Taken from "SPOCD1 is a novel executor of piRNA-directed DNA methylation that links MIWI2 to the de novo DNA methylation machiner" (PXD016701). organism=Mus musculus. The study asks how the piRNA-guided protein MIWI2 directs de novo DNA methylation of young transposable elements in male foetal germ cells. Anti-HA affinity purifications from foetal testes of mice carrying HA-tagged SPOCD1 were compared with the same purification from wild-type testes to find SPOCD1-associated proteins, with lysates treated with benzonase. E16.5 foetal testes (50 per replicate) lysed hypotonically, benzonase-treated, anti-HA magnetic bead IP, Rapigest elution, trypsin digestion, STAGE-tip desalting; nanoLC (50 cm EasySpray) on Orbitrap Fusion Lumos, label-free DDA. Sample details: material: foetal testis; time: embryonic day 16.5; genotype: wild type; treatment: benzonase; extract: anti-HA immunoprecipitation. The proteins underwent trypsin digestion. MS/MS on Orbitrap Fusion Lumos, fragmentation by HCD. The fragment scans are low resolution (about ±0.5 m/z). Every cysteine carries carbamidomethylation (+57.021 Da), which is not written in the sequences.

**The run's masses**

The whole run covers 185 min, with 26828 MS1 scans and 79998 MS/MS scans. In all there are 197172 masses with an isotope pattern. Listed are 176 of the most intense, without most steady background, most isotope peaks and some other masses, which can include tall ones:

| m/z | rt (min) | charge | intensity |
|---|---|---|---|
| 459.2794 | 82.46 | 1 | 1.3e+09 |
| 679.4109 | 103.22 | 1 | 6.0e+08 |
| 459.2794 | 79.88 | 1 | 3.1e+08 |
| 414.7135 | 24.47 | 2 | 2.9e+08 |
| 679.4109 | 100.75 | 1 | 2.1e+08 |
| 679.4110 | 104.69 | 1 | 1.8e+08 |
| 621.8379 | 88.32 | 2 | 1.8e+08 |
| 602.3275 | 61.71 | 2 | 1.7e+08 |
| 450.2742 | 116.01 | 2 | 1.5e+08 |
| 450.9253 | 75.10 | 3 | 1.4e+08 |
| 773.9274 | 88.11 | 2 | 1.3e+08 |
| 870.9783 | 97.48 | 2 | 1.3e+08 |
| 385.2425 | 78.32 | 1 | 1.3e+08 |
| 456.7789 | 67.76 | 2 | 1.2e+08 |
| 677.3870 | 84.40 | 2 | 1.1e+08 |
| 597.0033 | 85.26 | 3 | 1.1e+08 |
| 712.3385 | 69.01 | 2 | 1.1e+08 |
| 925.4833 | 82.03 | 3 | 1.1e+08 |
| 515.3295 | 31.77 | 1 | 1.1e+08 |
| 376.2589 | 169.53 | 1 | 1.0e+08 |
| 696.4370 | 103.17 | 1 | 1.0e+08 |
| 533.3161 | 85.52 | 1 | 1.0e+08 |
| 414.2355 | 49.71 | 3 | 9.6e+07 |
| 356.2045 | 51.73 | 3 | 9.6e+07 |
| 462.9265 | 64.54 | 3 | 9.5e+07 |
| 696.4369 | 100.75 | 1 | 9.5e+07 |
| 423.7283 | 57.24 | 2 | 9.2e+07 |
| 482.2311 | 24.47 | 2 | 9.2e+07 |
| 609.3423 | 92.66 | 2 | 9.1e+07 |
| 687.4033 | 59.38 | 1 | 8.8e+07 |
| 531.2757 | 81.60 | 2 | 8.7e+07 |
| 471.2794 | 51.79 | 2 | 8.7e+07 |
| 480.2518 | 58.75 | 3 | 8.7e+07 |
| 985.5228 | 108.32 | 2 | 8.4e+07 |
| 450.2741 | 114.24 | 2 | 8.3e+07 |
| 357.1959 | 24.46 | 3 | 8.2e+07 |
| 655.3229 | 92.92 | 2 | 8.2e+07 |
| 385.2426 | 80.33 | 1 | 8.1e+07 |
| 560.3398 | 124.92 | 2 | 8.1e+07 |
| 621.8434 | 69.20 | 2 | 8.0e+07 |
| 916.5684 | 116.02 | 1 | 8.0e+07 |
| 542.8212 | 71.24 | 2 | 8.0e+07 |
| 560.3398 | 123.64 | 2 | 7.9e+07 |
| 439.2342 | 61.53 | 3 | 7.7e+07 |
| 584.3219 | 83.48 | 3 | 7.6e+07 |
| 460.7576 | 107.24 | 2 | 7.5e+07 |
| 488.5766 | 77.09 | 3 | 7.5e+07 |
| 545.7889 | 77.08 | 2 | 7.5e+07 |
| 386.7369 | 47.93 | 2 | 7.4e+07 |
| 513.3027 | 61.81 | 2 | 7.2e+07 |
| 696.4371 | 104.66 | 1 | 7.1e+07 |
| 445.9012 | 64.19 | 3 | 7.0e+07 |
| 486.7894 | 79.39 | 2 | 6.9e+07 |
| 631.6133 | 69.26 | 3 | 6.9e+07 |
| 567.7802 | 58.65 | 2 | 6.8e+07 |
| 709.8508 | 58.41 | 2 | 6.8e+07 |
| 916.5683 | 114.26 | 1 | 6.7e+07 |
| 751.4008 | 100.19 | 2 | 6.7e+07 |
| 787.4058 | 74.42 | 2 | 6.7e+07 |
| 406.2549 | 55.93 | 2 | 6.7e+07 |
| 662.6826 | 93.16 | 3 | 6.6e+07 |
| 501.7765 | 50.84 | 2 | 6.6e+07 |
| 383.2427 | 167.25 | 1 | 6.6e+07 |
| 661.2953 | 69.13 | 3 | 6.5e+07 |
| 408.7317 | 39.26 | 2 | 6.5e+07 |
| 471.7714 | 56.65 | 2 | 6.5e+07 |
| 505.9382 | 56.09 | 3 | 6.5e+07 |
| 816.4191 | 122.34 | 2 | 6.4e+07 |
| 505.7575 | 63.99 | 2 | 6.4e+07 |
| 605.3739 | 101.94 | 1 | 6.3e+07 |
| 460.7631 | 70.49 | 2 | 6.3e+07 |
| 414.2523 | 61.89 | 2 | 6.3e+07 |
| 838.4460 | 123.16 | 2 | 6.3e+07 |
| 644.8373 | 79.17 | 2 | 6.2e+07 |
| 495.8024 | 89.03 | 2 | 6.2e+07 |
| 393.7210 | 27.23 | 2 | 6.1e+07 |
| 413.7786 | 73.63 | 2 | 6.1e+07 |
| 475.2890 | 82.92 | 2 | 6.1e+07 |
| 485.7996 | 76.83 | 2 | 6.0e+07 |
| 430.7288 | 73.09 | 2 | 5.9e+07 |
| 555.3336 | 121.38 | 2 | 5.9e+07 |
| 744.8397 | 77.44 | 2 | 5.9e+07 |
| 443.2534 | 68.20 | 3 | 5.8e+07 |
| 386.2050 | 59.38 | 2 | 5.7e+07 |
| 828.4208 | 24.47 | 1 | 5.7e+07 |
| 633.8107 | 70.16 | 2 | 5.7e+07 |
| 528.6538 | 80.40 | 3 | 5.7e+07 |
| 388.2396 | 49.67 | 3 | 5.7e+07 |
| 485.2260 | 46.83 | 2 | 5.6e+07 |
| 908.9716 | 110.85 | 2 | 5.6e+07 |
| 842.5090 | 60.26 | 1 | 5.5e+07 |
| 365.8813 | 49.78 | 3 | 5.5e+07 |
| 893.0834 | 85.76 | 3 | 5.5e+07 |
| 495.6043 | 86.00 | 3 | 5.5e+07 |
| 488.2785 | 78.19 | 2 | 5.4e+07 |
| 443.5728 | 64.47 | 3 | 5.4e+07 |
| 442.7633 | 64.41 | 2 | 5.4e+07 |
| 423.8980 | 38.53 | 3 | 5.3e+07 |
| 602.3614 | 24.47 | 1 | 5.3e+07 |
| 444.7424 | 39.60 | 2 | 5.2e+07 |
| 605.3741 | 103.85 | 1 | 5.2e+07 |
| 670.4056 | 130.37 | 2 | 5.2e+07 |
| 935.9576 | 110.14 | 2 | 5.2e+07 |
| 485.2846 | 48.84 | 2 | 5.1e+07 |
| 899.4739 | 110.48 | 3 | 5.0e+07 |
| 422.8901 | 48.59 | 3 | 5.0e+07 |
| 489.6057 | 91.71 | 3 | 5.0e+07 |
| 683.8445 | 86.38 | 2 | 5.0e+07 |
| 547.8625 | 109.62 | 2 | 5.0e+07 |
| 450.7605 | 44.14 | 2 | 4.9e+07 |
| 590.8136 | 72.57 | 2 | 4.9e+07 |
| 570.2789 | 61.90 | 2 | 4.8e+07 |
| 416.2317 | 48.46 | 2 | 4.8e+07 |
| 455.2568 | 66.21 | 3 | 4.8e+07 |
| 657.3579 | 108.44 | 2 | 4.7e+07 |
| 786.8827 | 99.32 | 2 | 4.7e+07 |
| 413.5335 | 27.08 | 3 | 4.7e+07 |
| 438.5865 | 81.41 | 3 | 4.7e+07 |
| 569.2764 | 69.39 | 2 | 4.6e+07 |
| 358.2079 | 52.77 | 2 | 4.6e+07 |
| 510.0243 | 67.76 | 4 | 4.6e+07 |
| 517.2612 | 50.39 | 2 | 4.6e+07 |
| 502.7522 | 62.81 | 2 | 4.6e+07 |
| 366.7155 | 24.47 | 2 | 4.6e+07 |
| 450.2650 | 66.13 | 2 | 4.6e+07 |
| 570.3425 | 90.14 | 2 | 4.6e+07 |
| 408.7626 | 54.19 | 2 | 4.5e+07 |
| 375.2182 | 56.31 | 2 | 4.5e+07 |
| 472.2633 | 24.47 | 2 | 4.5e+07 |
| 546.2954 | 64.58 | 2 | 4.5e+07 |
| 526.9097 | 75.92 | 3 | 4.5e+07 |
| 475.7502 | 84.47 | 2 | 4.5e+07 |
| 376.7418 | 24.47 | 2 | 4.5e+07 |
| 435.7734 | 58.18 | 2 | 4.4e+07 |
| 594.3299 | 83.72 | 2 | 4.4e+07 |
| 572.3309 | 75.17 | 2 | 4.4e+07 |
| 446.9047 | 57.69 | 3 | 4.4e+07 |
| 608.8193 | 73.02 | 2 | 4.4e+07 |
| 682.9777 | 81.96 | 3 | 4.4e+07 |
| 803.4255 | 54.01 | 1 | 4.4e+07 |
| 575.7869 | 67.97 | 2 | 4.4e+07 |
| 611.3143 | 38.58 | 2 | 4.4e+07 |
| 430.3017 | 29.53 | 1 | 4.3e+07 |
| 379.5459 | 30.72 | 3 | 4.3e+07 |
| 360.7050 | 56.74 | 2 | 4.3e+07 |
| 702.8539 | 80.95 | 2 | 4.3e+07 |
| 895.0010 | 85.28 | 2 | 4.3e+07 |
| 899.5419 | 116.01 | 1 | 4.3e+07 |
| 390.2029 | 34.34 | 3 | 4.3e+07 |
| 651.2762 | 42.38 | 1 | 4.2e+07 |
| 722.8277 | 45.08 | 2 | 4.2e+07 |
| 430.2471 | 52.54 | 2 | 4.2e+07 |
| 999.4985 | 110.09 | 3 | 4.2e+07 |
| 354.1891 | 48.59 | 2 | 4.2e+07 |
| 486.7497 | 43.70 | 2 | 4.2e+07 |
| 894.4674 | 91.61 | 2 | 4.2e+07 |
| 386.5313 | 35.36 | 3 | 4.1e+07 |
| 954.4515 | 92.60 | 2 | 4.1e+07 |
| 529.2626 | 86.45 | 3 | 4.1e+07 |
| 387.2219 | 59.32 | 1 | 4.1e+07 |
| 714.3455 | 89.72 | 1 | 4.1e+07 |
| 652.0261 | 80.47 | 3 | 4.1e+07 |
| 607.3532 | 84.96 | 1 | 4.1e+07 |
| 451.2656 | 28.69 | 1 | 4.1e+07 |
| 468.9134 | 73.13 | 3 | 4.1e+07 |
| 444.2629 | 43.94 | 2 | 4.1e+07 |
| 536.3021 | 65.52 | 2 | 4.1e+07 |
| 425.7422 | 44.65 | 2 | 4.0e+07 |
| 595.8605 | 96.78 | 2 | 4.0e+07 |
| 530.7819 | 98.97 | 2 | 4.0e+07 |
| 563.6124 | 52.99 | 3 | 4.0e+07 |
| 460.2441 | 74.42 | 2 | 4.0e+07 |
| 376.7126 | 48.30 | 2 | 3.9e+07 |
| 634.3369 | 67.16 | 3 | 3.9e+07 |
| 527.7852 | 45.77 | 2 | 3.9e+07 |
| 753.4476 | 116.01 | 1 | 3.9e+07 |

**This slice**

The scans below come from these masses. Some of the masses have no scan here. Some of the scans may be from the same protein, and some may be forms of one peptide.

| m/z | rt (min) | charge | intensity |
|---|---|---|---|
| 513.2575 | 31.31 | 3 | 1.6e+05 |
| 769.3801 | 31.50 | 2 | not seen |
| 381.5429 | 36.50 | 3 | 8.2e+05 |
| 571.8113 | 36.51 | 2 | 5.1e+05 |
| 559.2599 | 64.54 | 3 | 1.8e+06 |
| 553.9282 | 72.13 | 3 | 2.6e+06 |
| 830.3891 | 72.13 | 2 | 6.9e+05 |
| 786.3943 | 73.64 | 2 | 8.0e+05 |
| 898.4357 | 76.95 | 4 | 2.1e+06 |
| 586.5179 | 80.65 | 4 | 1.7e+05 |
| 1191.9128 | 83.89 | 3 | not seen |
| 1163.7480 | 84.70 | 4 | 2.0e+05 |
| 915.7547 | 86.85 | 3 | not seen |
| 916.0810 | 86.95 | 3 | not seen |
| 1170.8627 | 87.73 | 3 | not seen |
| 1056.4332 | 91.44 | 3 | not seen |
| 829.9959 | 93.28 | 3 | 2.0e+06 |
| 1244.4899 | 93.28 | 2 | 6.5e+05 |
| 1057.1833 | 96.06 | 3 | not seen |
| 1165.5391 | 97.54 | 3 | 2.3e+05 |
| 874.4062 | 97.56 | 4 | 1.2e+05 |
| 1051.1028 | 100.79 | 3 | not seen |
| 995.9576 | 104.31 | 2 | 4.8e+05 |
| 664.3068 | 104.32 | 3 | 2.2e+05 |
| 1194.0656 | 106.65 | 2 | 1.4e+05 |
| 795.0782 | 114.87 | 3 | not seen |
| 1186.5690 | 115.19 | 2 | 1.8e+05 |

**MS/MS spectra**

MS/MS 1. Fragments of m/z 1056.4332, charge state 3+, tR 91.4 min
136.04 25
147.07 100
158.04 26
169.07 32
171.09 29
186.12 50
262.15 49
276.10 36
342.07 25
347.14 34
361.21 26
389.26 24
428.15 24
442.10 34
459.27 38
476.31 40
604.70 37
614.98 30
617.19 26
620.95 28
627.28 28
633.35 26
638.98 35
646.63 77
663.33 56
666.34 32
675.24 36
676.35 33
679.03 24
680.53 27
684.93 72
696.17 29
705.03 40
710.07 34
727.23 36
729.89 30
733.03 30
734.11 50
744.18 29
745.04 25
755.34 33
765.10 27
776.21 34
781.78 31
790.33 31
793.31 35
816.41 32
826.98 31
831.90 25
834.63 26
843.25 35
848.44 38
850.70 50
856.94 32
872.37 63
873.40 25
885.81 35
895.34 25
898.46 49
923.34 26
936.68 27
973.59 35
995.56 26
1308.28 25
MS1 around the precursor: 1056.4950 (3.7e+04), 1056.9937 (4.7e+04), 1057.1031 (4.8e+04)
Peak assignments:
147.07	y(1) +K
276.10	y(2) +E
389.26	y(3) +I
666.34	y(5) +YN
923.34	y(7) +EK
627.28	y(10)^2 +QAM
793.31	y(13)^2 +CAT
850.70	y(14)^2 +D
186.12	b(2) +NA
734.11	b(13)^2
1308.28	y(22)-H2O^2
898.46	b(16)-H2O^2
158.04	a(2)
136.04	imm Y
Best hit: NADM(ox)SEDM(ox)QQDAVDCATQAMEKYNIEK (prob. 85%); something else (prob. 15%)

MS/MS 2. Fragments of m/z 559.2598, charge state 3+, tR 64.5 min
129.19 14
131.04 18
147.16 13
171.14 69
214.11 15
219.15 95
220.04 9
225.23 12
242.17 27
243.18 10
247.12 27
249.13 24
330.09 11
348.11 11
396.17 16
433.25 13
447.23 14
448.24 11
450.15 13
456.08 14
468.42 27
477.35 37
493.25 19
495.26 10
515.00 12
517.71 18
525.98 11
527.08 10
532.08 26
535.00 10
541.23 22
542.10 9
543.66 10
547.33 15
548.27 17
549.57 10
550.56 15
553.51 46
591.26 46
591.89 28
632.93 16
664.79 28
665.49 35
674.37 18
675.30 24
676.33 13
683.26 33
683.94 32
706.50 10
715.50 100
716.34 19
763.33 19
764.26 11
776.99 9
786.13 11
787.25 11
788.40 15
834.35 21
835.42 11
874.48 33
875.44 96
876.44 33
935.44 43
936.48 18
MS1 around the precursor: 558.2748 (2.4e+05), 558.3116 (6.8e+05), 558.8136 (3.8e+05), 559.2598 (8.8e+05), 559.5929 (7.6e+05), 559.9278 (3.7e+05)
Peak assignments:
147.16	y(1) +K
433.25	y(4) +NTA
548.27	y(5) +D
763.33	y(7) +SK
834.35	y(8) +A
935.44	y(9) +T
468.42	y(9)^2
517.71	y(10)^2 +V
591.26	y(11)^2 +F
664.79	y(12)^2 +M(ox)
715.50	y(13)^2 +T
477.35	y(13)^3
247.12	b(2) +DM
348.11	b(3) +T
495.26	b(4) +M(ox)
330.09	b(3)-H2O
219.15	a(2)
553.51	precursor-H2O^3
764.26	y(7)+i
835.42	y(8)+i
936.48	y(9)+i
Best hit: DMTM(ox)FVTASKDNTAK (prob. 99%)

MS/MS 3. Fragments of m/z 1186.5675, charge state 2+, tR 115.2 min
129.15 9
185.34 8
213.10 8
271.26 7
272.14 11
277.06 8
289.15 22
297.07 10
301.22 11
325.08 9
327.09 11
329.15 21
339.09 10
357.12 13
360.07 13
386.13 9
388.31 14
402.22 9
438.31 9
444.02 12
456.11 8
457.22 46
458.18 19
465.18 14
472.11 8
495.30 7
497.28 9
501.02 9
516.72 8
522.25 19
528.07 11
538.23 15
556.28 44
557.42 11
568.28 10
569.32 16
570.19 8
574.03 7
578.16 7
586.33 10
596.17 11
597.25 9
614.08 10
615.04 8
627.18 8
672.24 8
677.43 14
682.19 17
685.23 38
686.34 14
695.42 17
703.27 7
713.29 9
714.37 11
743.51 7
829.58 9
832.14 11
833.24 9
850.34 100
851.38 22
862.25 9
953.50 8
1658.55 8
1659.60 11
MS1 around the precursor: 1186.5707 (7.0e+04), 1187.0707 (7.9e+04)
Peak assignments:
522.25	y(4)
682.19	y(5) +C
850.34	y(7) +PA
1658.55	y(14)
213.10	b(2) +VL
357.12	b(4) +GS
501.02	b(6) +GS
614.08	b(7) +L
713.29	b(8) +V
277.06	y(2)-H2O
339.09	b(4)-H2O
596.17	b(7)-H2O
695.42	b(8)-H2O
185.34	a(2)
329.15	a(4)
386.13	a(5)
586.33	a(7)
685.23	a(8)
851.38	y(7)+i
Best hit: VLGSGSLVSMQDEAFPACKVEF at M+1 (prob. 90%)

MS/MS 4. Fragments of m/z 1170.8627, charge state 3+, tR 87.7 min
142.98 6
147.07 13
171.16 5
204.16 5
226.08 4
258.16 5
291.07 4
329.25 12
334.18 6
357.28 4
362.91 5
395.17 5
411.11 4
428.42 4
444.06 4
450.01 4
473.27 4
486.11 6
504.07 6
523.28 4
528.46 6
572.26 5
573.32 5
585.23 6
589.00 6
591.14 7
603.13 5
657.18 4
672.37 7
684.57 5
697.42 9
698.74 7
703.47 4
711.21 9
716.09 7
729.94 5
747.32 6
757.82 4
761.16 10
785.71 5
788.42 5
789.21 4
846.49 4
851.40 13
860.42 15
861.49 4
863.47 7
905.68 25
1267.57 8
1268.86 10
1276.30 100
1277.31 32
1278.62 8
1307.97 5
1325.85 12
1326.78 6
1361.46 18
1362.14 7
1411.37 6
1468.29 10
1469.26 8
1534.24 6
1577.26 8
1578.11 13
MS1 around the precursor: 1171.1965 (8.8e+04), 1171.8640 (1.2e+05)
Peak assignments:
395.17	y(3) +GYR
1267.57	y(10)
905.68	y(15)^2
1276.30	y(22)^2
1325.85	y(23)^2 +V
1361.46	y(24)^2 +A
1468.29	y(26)^2 +DV
1577.26	y(28)^2 +SM
357.28	b(4)
444.06	b(5) +S
860.42	b(9)
572.26	y(5)-NH3
226.08	b(3)-H2O
672.37	b(7)-H2O
329.25	a(4)
1578.11	b(30)-H2O^2 or b(30)-NH3^2
861.49	b(9)+i
Best hit: VSGISMDVAVPENTGQDSAREVEQCTCPPGYR at M+1 (prob. 85%); something else (prob. 15%)

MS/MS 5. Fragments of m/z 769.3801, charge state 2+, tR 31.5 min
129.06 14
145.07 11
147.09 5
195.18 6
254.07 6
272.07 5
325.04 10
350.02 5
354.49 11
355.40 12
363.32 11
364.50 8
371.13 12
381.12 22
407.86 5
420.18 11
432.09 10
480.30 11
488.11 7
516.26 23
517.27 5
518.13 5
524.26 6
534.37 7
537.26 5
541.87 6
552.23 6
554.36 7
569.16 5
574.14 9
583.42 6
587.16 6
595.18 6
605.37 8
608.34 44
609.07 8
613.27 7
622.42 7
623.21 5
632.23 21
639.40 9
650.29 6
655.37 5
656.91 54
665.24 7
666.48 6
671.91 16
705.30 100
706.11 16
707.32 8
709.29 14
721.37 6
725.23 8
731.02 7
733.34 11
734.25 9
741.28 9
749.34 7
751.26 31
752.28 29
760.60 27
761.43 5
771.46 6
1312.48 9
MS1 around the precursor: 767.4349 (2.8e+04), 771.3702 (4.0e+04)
Peak assignments:
622.42	y(6)
709.29	y(7) +S
432.09	y(9)^2 +PG
608.34	y(13)^2
1312.48	y(14) +P
656.91	y(14)^2
705.30	y(15)^2 +P
518.13	y(5)-NH3
749.34	y(8)-NH3
420.18	y(4) or b(4)
760.60	precursor-H2O^2
Best hit: KPPPPASPGSSDSSAR (prob. 98%)

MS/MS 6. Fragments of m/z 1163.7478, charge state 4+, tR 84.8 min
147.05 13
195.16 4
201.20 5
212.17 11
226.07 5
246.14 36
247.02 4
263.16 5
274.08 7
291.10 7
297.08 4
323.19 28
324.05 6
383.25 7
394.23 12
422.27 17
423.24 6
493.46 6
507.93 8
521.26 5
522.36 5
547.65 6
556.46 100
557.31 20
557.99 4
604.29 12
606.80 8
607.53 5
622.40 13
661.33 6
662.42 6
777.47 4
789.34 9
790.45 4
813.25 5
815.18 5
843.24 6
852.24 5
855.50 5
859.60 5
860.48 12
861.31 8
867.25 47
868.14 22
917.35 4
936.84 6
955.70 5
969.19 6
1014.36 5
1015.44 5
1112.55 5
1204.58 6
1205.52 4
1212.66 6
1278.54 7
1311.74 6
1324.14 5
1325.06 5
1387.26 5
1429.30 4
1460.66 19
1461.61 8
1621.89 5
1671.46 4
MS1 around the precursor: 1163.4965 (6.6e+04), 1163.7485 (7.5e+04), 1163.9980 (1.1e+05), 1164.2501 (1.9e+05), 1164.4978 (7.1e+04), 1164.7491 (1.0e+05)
Peak assignments:
661.33	y(6)
789.34	y(7) +Q
917.35	y(8) +Q
1014.36	y(9) +P
507.93	y(9)^2
556.46	y(10)^2 +P
1212.66	y(11) +T
606.80	y(11)^2
1311.74	y(12) +V
867.25	y(16)^2
274.08	b(2) +CI
813.25	b(7)
1204.58	b(20)^2
246.14	a(2)
790.45	y(7)+i
Best hit: CIPASFHCDEESDCPDRSDEFGCM(ox)PPQVVTPPQQSIQASR at M+1 (prob. 40%); something else (prob. 60%)

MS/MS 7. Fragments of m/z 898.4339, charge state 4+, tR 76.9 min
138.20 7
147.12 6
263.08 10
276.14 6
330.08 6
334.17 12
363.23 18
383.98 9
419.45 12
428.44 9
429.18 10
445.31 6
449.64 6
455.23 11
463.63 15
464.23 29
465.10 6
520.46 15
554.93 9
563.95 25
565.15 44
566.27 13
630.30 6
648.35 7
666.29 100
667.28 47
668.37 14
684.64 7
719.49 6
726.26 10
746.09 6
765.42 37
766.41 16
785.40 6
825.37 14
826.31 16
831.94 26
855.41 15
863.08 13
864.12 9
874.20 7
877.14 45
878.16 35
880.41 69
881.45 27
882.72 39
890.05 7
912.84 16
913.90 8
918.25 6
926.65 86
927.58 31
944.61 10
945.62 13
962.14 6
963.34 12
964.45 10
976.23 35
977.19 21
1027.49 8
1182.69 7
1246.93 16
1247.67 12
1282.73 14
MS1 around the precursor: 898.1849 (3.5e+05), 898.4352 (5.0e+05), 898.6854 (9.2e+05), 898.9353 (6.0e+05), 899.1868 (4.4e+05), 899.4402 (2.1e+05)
Peak assignments:
276.14	y(2) +TR
363.23	y(3) +S
464.23	y(4) +T
565.15	y(5) +T
666.29	y(6) +T
765.42	y(7) +V
880.41	y(8) +D
1027.49	y(9) +M(ox)
855.41	b(8)
428.44	b(8)^2
463.63	b(9)^2 +A
520.46	b(10)^2 +L
563.95	b(11)^2 +S
877.14	b(16)^2
926.65	b(17)^2 +V
976.23	b(18)^2 +V
1246.93	b(24)^2
648.35	y(6)-H2O
465.10	y(4)+i
667.28	y(6)+i
881.45	y(8)+i
Best hit: TERPVNSAALSPNYDHVVLGGGQEAM(ox)DVTTTSTR at M+1 (prob. 45%); TERPVNSAALSPN(deam)YDHVVLGGGQEAM(ox)DVTTTSTR (prob. 30%); TERPVNSAALSPNYDHVVLGGGQ(deam)EAM(ox)DVTTTSTR (prob. 10%); something else (prob. 15%)

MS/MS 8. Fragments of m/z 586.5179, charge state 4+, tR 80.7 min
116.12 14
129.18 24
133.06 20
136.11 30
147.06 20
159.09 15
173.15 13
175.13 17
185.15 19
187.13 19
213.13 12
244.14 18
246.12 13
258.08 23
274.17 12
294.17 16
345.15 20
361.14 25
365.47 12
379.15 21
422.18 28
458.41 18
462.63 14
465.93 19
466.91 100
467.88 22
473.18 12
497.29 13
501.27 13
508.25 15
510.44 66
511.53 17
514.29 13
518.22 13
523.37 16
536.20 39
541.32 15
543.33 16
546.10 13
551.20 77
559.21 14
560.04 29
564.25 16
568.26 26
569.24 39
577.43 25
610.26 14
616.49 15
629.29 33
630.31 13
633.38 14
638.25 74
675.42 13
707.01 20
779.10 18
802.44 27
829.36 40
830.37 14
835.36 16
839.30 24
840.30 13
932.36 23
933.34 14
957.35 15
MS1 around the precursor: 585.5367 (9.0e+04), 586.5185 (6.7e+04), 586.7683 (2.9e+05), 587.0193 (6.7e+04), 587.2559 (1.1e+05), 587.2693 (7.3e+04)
Peak assignments:
175.13	y(1) +R
546.10	y(4) +FSH
675.42	y(5) +E
835.36	y(6) +C
932.36	y(7) +P
466.91	y(7)^2
616.49	y(10)^2 +LVS
839.30	b(8)
294.17	y(2)-H2O
258.08	b(3)-H2O
510.44	y(8)^2 or b(5)
840.30	b(8)+i
933.34	y(7)+i
Best hit: STSPHDVDLCLVSPCEFSHR (prob. 90%)

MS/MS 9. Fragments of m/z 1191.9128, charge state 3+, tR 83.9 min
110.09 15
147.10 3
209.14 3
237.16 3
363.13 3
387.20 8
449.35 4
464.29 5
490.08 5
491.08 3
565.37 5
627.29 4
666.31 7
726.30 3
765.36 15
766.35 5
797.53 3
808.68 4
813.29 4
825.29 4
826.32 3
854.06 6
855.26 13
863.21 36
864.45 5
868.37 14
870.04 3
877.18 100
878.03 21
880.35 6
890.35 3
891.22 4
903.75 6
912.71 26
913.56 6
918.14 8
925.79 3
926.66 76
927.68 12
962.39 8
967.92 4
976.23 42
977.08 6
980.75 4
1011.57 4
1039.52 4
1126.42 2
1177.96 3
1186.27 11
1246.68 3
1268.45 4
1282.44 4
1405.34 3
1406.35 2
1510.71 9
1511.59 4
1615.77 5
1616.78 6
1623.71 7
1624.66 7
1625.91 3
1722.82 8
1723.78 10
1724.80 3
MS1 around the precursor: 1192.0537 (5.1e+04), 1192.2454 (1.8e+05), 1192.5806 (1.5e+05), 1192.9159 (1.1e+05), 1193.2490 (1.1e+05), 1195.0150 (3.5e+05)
Peak assignments:
363.13	y(3) +STR
464.29	y(4) +T
666.31	y(6) +TT
765.36	y(7) +V
880.35	y(8) +D
1510.71	y(15)
1623.71	y(16) +L
1722.82	y(17) +V
387.20	b(3) +TER
1039.52	b(10)
1126.42	b(11) +S
1615.77	b(15)
877.18	b(16)^2 +H
926.66	b(17)^2 +V
976.23	b(18)^2 +V
1246.68	b(24)^2
1405.34	b(27)^2 +AMD
855.26	b(25)^3 or b(8)
868.37	b(16)-H2O^2 or b(16)-NH3^2
1186.27	precursor-H2O^3
110.09	imm H
1511.59	y(15)+i
1624.66	y(16)+i
1723.78	y(17)+i
Best hit: TERPVNSAALSPNYDHVVLGGGQEAMDVTTTSTR (prob. 99%)

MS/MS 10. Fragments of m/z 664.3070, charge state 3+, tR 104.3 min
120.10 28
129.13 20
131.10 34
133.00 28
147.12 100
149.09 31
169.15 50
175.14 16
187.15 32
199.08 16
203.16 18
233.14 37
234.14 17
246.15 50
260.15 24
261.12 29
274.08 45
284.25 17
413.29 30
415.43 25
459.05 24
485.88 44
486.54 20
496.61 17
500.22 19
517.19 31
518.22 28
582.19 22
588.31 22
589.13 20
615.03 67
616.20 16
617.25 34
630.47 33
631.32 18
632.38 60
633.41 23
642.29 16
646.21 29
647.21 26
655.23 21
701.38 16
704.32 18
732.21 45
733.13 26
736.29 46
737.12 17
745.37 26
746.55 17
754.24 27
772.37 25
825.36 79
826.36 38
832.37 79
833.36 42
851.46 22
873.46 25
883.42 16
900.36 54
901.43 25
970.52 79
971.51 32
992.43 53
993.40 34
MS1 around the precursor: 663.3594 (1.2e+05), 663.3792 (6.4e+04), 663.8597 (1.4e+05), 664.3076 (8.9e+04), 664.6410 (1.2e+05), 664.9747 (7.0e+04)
Peak assignments:
147.12	y(1) +K
260.15	y(2) +L
517.19	y(4) +EQ
632.38	y(5) +D
745.37	y(6) +L
832.37	y(7) +S
992.43	y(8) +C
496.61	y(8)^2
582.19	y(10)^2 +AV
630.47	y(11)^2 +P
274.08	b(2) +SW
617.25	b(5) +EDV
732.21	b(6) +D
900.36	b(8) +PA
246.15	a(2)
633.41	y(5)+i
733.13	b(6)+i
833.36	y(7)+i
901.43	b(8)+i
993.40	y(8)+i
Best hit: SWEDVDPAVCSLDEQLK (prob. 99%)

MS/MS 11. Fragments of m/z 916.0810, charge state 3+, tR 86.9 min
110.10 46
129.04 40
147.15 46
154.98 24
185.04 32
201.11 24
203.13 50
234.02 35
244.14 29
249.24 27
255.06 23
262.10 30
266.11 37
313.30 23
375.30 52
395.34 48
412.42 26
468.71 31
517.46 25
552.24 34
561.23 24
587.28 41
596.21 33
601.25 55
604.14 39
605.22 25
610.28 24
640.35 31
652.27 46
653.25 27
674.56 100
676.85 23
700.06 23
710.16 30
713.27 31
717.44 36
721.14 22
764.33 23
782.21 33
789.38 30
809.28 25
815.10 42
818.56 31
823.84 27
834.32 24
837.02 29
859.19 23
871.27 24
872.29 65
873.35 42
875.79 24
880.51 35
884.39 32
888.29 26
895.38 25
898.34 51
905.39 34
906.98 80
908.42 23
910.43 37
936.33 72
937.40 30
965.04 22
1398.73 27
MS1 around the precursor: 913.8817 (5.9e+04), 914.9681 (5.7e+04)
Peak assignments:
596.21	y(4)
872.29	y(6) +YI
1398.73	y(12)
700.06	y(12)^2
764.33	y(13)^2 +Q(deam)
266.11	b(2) +HQ
652.27	b(6)
789.38	b(7) +H
395.34	b(7)^2
936.33	b(8) +F
468.71	b(8)^2
517.46	b(9)^2 +P
561.23	b(10)^2 +S
610.28	b(11)^2 +V
888.29	b(17)^2
908.42	a(8)
910.43	precursor-H2O^3
110.10	imm H
873.35	y(6)+i
937.40	b(8)+i
Best hit: HQGSELHFPSVQ(deam)PSDAGVYICTCR (prob. 65%); HQGSELHFPSVQPSDAGVYICTCR at M+1 (prob. 15%); something else (prob. 20%)

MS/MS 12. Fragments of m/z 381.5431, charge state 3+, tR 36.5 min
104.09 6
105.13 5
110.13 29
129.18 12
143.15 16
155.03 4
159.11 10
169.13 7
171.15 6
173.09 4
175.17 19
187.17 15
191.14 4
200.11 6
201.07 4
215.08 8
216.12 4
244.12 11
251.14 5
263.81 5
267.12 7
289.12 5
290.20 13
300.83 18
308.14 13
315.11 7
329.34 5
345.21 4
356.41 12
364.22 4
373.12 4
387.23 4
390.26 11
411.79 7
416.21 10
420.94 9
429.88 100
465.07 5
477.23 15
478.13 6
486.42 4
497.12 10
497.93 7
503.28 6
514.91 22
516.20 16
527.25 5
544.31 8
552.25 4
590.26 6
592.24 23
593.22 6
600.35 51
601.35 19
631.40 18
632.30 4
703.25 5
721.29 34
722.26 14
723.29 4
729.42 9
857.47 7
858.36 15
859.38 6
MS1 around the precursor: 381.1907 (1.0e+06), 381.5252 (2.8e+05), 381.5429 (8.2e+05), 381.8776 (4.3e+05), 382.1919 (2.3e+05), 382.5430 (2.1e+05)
Peak assignments:
175.17	y(1) +R
390.26	y(3) +SK
503.28	y(4) +I
600.35	y(5) +P
300.83	y(5)^2
729.42	y(6) +E
244.12	y(6)^3
857.47	y(8) +GA
465.07	y(9)^2 +A
215.08	b(2) +VD
356.41	y(6)-H2O^2
187.17	a(2)
601.35	y(5)+i
Best hit: VDAGAEPISKR (prob. 99%)

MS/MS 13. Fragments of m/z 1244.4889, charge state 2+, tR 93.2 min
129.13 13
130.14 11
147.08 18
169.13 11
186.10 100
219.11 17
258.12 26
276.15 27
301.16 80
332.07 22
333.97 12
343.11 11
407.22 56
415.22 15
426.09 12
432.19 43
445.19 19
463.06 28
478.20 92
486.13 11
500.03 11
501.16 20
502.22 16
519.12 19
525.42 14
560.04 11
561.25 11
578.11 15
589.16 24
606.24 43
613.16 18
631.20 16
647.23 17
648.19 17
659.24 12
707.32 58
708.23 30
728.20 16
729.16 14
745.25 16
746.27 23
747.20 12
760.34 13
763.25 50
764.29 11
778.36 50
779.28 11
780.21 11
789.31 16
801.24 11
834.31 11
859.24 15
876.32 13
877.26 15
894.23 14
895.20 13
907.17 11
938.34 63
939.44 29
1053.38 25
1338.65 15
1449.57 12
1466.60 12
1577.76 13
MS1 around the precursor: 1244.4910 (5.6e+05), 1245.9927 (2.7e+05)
Relative to scan 1, this peptide measures about 679.31 Da lighter. The peaks in common include that scan's b(2), y(1) and y(2).
Peak assignments:
147.08	y(1) +K
276.15	y(2) +E
407.22	y(3) +M
478.20	y(4) +A
606.24	y(5) +Q
707.32	y(6) +T
778.36	y(7) +A
938.34	y(8) +C
1053.38	y(9) +D
1338.65	y(12) +DAV
1466.60	y(13) +Q
186.10	b(2) +NA
301.16	b(3) +D
432.19	b(4) +M
519.12	b(5) +S
648.19	b(6) +E
763.25	b(7) +D
894.23	b(8) +M
129.13	y(1)-H2O
258.12	y(2)-H2O
589.16	y(5)-NH3
760.34	y(7)-H2O
1449.57	y(13)-NH3
169.13	b(2)-NH3
415.22	b(4)-NH3
501.16	b(5)-H2O
631.20	b(6)-NH3
745.25	b(7)-H2O
746.27	b(7)-NH3
876.32	b(8)-H2O
877.26	b(8)-NH3
708.23	y(6)+i
747.20	b(7)-NH3+i
764.29	b(7)+i
779.28	y(7)+i
939.44	y(8)+i
Best hit: NADMSEDMQQDAVDCATQAMEK (prob. 99%)

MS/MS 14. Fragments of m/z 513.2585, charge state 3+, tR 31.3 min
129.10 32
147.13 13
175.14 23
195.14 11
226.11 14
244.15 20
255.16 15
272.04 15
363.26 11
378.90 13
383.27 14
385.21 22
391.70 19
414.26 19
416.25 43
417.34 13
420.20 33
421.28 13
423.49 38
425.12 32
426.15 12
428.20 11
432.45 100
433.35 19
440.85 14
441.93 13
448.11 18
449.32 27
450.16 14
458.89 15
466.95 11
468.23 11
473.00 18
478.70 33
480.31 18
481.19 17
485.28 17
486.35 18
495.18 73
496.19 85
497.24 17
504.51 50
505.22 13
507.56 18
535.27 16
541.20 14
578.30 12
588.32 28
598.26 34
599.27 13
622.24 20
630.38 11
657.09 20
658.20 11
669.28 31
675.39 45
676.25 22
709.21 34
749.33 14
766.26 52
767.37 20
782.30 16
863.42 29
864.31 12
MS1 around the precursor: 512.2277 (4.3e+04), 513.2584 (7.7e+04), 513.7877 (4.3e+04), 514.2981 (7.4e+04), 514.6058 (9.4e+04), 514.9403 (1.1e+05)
Same neutral mass as scan 5, at another charge and at about the same time. Recurring here: that scan's y(6), y(7), y(9)^2 and y(14)^2.
Peak assignments:
175.14	y(1) +R
535.27	y(5)
622.24	y(6) +S
709.21	y(7) +S
766.26	y(8) +G
863.42	y(9) +P
432.45	y(9)^2
657.09	y(14)^2
226.11	b(2) +KP
588.32	b(6)
675.39	b(7) +S
458.89	b(10)^2 +PGS
420.20	y(4) or b(4)
507.56	precursor-H2O^3
676.25	b(7)+i
767.37	y(8)+i
864.31	y(9)+i
Best hit: KPPPPASPGSSDSSAR (prob. 99%)

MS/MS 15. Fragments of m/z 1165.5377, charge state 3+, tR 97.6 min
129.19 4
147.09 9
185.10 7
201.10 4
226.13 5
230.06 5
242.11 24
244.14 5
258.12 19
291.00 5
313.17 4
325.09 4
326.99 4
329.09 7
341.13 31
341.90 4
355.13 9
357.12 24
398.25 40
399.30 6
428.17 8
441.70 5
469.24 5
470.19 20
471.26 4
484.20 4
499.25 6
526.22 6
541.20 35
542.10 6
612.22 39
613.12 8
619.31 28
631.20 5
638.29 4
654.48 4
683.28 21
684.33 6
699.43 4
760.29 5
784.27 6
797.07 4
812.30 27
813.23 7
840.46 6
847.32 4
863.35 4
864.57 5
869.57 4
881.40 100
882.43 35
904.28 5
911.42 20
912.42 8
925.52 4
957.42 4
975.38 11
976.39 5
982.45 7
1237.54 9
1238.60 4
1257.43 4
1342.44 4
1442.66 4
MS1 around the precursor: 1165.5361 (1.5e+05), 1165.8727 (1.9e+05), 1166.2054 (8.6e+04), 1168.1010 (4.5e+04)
Peak assignments:
147.09	y(1) +K
244.14	y(2) +P
398.25	y(4) +PG
469.24	y(5) +A
526.22	y(6) +G
784.27	y(9) +SGN
881.40	y(10) +P
1237.54	y(13) +PCV
619.31	y(13)^2
185.10	b(2) +(ac)-AA
242.11	b(3) +G
341.13	b(4) +V
470.19	b(5) +E
541.20	b(6) +A
612.22	b(7) +A
683.28	b(8) +A
812.30	b(9) +E
911.42	b(10) +V
982.45	b(11) +A
957.42	b(19)^2
226.13	y(2)-H2O
863.35	y(10)-H2O
313.17	a(4)
399.30	y(4)+i
471.26	b(5)+i
542.10	b(6)+i
613.12	b(7)+i
684.33	b(8)+i
813.23	b(9)+i
882.43	y(10)+i
912.42	b(10)+i
1238.60	y(13)+i
Best hit: (ac)-AAGVEAAAEVAATEPKM(ox)EEESGAPCVPSGNGAPGPK (prob. 99%)

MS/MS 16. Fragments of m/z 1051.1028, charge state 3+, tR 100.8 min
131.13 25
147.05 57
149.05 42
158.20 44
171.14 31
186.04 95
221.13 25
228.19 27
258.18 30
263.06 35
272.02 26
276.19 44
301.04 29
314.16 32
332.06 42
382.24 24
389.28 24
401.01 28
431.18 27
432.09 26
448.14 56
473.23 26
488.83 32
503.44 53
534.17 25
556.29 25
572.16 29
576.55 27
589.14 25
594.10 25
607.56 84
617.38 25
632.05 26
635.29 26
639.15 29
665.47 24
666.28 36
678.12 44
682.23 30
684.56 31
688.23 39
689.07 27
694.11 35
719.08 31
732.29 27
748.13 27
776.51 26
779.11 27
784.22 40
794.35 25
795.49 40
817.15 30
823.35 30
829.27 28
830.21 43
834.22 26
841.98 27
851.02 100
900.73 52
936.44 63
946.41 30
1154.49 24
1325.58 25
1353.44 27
Compared with scan 1, this peptide measures about 15.99 Da lighter. Shared peaks include that scan's b(2), y(1), y(2), y(3), y(5) and y(14)^2.
Peak assignments:
147.05	y(1) +K
276.19	y(2) +E
389.28	y(3) +I
503.44	y(4) +N
666.28	y(5) +Y
794.35	y(6) +K
851.02	y(14)^2
900.73	y(15)^2 +V
748.13	y(19)^3
830.21	y(21)^3 +DM
186.04	b(2) +NA
301.04	b(3) +D
448.14	b(4) +M(ox)
779.11	b(7) +SED
784.22	b(14)^2
258.18	y(2)-H2O
776.51	y(6)-H2O
841.98	y(14)-H2O^2
431.18	b(4)-NH3
158.20	a(2)
Best hit: NADM(ox)SEDMQQDAVDCATQAMEKYNIEK (prob. 90%); NADMSEDM(ox)QQDAVDCATQAMEKYNIEK (prob. 5%)
Same sequence; the site is what is uncertain.

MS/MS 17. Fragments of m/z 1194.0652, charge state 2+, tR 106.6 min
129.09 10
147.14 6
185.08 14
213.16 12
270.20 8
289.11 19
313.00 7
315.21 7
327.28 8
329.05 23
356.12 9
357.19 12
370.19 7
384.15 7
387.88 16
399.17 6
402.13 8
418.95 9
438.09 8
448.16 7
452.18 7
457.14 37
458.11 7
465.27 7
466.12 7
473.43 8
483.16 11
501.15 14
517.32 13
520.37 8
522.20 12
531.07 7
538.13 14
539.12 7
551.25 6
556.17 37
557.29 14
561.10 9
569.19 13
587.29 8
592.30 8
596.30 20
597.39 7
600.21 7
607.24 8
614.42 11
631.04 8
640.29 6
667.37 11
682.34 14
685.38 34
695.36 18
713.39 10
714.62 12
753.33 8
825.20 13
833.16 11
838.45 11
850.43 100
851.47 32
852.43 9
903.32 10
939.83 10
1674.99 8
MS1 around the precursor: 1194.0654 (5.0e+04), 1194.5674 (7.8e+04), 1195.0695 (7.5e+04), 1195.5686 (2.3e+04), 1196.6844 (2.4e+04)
Peak assignments:
522.20	y(4)
682.34	y(5) +C
753.33	y(6) +A
850.43	y(7) +P
213.16	b(2) +VL
270.20	b(3) +G
357.19	b(4) +S
501.15	b(6) +GS
614.42	b(7) +L
713.39	b(8) +V
483.16	b(6)-H2O
596.30	b(7)-H2O
695.36	b(8)-H2O
185.08	a(2)
685.38	a(8)
597.39	b(7)-H2O+i
851.47	y(7)+i
Best hit: VLGSGSLVSM(ox)QDEAFPACKVEF (prob. 90%)

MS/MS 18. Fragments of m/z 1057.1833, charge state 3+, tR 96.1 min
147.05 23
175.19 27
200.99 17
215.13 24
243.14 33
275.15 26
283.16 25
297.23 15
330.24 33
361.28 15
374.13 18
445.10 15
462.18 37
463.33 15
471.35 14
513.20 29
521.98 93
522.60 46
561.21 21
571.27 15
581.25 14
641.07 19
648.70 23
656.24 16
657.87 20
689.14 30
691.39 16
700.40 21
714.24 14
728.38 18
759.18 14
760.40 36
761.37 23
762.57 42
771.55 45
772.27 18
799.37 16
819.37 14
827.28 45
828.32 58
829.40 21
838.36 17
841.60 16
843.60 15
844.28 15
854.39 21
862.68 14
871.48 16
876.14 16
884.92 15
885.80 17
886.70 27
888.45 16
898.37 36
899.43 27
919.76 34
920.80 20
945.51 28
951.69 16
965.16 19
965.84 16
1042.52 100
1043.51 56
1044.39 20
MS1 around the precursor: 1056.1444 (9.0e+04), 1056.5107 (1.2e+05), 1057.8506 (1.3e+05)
Peak assignments:
175.19	y(1) +R
361.28	y(2) +W
462.18	y(3) +T
561.21	y(4) +V
760.40	y(6) +AQ
888.45	y(7) +Q
945.51	y(8) +G
1042.52	y(9) +P
521.98	y(9)^2
571.27	y(10)^2 +V
243.14	b(2) +IE
330.24	b(3) +S
728.38	b(7)
827.28	b(8) +V
898.37	b(9) +A
771.55	b(15)^2
828.32	b(16)^2 +L
884.92	b(17)^2 +N
965.16	b(18)^2 +C
762.57	b(15)-H2O^2
215.13	a(2)
799.37	a(8)
463.33	y(3)+i
1043.51	y(9)+i
Best hit: IESSSSHVAEGQTLDLNCVVPGQAQVTWR at M+1 (prob. 90%)

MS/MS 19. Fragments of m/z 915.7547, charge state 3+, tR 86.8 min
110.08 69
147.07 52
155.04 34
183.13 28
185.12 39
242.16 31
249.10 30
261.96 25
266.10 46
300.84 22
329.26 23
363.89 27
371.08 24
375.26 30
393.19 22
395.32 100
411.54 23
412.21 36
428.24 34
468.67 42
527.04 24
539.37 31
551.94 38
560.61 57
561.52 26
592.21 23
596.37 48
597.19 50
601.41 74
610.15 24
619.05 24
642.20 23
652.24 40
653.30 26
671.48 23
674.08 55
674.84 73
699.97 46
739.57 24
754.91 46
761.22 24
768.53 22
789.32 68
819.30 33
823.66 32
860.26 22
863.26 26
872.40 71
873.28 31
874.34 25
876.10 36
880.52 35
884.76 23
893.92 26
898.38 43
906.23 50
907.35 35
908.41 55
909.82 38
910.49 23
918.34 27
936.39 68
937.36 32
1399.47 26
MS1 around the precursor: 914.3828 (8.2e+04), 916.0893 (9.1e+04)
Peak assignments:
596.37	y(4)
872.40	y(6) +YI
699.97	y(12)^2
266.10	b(2) +HQ
652.24	b(6)
789.32	b(7) +H
395.32	b(7)^2
936.39	b(8) +F
468.67	b(8)^2
610.15	b(11)^2 +PSV
823.66	b(15)^2
592.21	b(17)^3 +AG
249.10	b(2)-NH3
393.19	b(4)-NH3
918.34	b(8)-H2O
909.82	precursor-H2O^3
110.08	imm H
873.28	y(6)+i
937.36	b(8)+i
Best hit: HQGSELHFPSVQPSDAGVYICTCR (prob. 90%)

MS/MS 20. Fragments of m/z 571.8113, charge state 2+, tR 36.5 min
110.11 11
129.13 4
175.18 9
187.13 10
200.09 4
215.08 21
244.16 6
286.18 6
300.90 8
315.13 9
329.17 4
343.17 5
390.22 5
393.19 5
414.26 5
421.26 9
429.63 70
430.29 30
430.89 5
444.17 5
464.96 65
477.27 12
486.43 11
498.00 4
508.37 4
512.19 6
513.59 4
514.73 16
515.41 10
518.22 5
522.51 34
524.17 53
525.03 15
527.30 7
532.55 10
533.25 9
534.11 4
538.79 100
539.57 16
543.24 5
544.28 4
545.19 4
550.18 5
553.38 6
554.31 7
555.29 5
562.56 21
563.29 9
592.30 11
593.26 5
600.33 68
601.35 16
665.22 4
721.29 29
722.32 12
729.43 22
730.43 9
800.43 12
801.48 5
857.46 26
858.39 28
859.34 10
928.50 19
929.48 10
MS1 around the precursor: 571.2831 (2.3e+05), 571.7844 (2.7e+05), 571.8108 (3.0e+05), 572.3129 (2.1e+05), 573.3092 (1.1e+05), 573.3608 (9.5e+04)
The same neutral mass as scan 12, in a different charge state and at about the same time. Recurring here: that scan's b(2), y(1), y(3), y(5), y(5)^2, y(6), y(8) and y(9)^2.
Peak assignments:
175.18	y(1) +R
390.22	y(3) +SK
600.33	y(5) +PI
300.90	y(5)^2
729.43	y(6) +E
800.43	y(7) +A
857.46	y(8) +G
429.63	y(8)^2
928.50	y(9) +A
464.96	y(9)^2
522.51	y(10)^2 +D
215.08	b(2) +VD
343.17	b(4) +AG
414.26	b(5) +A
543.24	b(6) +E
187.13	a(2)
315.13	a(4)
601.35	y(5)+i
730.43	y(6)+i
801.48	y(7)+i
929.48	y(9)+i
Best hit: VDAGAEPISKR (prob. 99%)

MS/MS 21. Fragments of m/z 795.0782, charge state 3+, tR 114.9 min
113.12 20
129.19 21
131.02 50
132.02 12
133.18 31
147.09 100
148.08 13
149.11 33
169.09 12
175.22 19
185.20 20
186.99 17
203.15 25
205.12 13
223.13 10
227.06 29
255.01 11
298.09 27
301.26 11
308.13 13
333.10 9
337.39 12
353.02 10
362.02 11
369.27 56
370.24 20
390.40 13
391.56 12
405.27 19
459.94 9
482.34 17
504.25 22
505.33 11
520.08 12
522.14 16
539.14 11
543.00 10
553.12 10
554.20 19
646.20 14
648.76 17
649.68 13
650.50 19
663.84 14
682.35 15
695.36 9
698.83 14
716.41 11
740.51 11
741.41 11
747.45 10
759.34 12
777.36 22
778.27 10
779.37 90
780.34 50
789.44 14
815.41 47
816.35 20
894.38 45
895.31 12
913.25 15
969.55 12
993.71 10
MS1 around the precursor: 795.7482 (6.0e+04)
Peak assignments:
369.27	y(3) +PPR
185.20	y(3)^2
482.34	y(4) +L
682.35	y(6) +EA
779.37	y(7) +P
390.40	y(7)^2
894.38	y(8) +D
504.25	b(5)
716.41	b(7) +PD
815.41	b(8) +V
969.55	b(10) +PG
695.36	b(13)^2 +ICM(ox)
169.09	a(2)
370.24	y(3)+i
780.34	y(7)+i
816.35	b(8)+i
895.31	y(8)+i
Best hit: VPPPLPDVPGICM(ox)VDPEALPPR at M+1 (prob. 98%)

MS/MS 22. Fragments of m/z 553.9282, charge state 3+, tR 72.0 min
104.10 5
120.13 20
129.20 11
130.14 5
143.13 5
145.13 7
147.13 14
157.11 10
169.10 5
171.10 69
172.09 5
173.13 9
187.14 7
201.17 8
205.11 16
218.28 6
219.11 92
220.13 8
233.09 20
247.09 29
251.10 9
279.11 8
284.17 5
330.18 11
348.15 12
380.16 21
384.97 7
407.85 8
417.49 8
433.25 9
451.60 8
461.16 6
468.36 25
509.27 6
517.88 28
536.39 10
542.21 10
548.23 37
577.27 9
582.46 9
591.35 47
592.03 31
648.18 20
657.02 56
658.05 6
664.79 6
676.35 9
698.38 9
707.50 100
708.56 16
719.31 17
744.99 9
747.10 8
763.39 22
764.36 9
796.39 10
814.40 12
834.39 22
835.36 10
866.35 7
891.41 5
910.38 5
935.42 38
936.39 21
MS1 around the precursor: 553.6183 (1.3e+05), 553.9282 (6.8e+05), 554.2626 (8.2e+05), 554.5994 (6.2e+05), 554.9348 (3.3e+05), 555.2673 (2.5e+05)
Against scan 2, this peptide measures about 15.99 Da lighter. Shared peaks include scan 2's y(4), y(5), y(7), y(8), y(9), y(9)^2, y(10)^2 and y(11)^2. Shifted by that mass, divided by the ion's charge: that scan's y(12)^2 to 657.02, y(13)^2 to 707.50.
Peak assignments:
147.13	y(1) +K
218.28	y(2) +A
433.25	y(4) +NT
548.23	y(5) +D
676.35	y(6) +K
763.39	y(7) +S
834.39	y(8) +A
935.42	y(9) +T
468.36	y(9)^2
517.88	y(10)^2 +V
591.35	y(11)^2 +F
657.02	y(12)^2 +M
707.50	y(13)^2 +T
247.09	b(2) +DM
348.15	b(3) +T
201.17	y(2)-NH3
582.46	y(11)-H2O^2
698.38	y(13)-H2O^2
461.16	b(4)-H2O
219.11	a(2)
104.10	imm M
120.13	imm F
764.36	y(7)+i
835.36	y(8)+i
936.39	y(9)+i
Best hit: DMTMFVTASKDNTAK (prob. 99%)

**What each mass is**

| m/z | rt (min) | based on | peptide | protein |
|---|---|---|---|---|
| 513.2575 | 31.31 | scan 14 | KPPPPASPGSSDSSAR | Map1s |
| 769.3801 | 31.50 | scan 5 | KPPPPASPGSSDSSAR | Map1s |
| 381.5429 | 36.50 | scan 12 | VDAGAEPISKR | Trmt10a |
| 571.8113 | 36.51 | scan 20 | VDAGAEPISKR | Trmt10a |
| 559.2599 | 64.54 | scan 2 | DMTM(ox)FVTASKDNTAK | Eif3i |
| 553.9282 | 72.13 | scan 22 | DMTMFVTASKDNTAK | Eif3i |
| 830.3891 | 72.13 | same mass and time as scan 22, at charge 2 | DMTMFVTASKDNTAK | Eif3i |
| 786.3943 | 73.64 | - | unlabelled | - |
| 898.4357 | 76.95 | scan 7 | TERPVNSAALSPNYDHVVLGGGQEAM(ox)DVTTTSTR at M+1 (modification uncertain) | Eif3i |
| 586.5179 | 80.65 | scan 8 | STSPHDVDLCLVSPCEFSHR | Map1s |
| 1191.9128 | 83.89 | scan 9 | TERPVNSAALSPNYDHVVLGGGQEAMDVTTTSTR | Eif3i |
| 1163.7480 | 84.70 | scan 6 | CIPASFHCDEESDCPDRSDEFGCM(ox)PPQVVTPPQQSIQASR at M+1 (only a guess) | Hspg2, if the peptide is right |
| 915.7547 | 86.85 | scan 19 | HQGSELHFPSVQPSDAGVYICTCR | Hspg2 |
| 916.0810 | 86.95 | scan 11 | HQGSELHFPSVQ(deam)PSDAGVYICTCR (uncertain) | Hspg2, if the peptide is right |
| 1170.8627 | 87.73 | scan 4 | VSGISMDVAVPENTGQDSAREVEQCTCPPGYR at M+1 | a variant or close relative of Hspg2 |
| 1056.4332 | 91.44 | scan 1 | NADM(ox)SEDM(ox)QQDAVDCATQAMEKYNIEK | Dynll2 |
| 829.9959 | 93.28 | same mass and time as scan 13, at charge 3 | NADMSEDMQQDAVDCATQAMEK | Dynll2 |
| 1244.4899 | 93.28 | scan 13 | NADMSEDMQQDAVDCATQAMEK | Dynll2 |
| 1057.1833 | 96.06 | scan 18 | IESSSSHVAEGQTLDLNCVVPGQAQVTWR at M+1 | a variant or close relative of Hspg2 |
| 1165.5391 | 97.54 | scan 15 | (ac)-AAGVEAAAEVAATEPKM(ox)EEESGAPCVPSGNGAPGPK | Hnrnpm |
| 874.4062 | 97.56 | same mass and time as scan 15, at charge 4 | (ac)-AAGVEAAAEVAATEPKM(ox)EEESGAPCVPSGNGAPGPK | Hnrnpm |
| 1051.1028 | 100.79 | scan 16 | NADM(ox)SEDMQQDAVDCATQAMEKYNIEK (site uncertain) | Dynll2 |
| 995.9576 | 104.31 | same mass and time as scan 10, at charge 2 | SWEDVDPAVCSLDEQLK | Map1s |
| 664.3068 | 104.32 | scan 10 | SWEDVDPAVCSLDEQLK | Map1s |
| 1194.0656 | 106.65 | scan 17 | VLGSGSLVSM(ox)QDEAFPACKVEF | Map1s |
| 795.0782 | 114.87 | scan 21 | VPPPLPDVPGICM(ox)VDPEALPPR at M+1 | Map1s |
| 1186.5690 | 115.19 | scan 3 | VLGSGSLVSMQDEAFPACKVEF at M+1 | Map1s |

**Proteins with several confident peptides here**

- Scans 1, 13 and 16: 2 peptides of Dynein light chain 2, cytoplasmic (Dynll2, Q9D0M5). These scans cover residues 10-36 of its 89 residues.
- Scans 2, 7, 9 and 22: 2 peptides of Eukaryotic translation initiation factor 3 subunit I (Eif3i, Q9QZD9). These scans cover residues 199-213 and 228-261 of its 325 residues.
- Scans 3, 5, 8, 10, 14, 17 and 21: 5 peptides of Microtubule-associated protein 1S (Map1s, Q8C052). These scans cover residues 45-61, 658-693, 743-764 and 952-973 of its 973 residues.
- Scans 4, 18 and 19: 3 peptides of Basement membrane-specific heparan sulfate proteoglycan core protein (Hspg2, Q05793) or of its close relatives. Scans 6 and 11 may belong here too.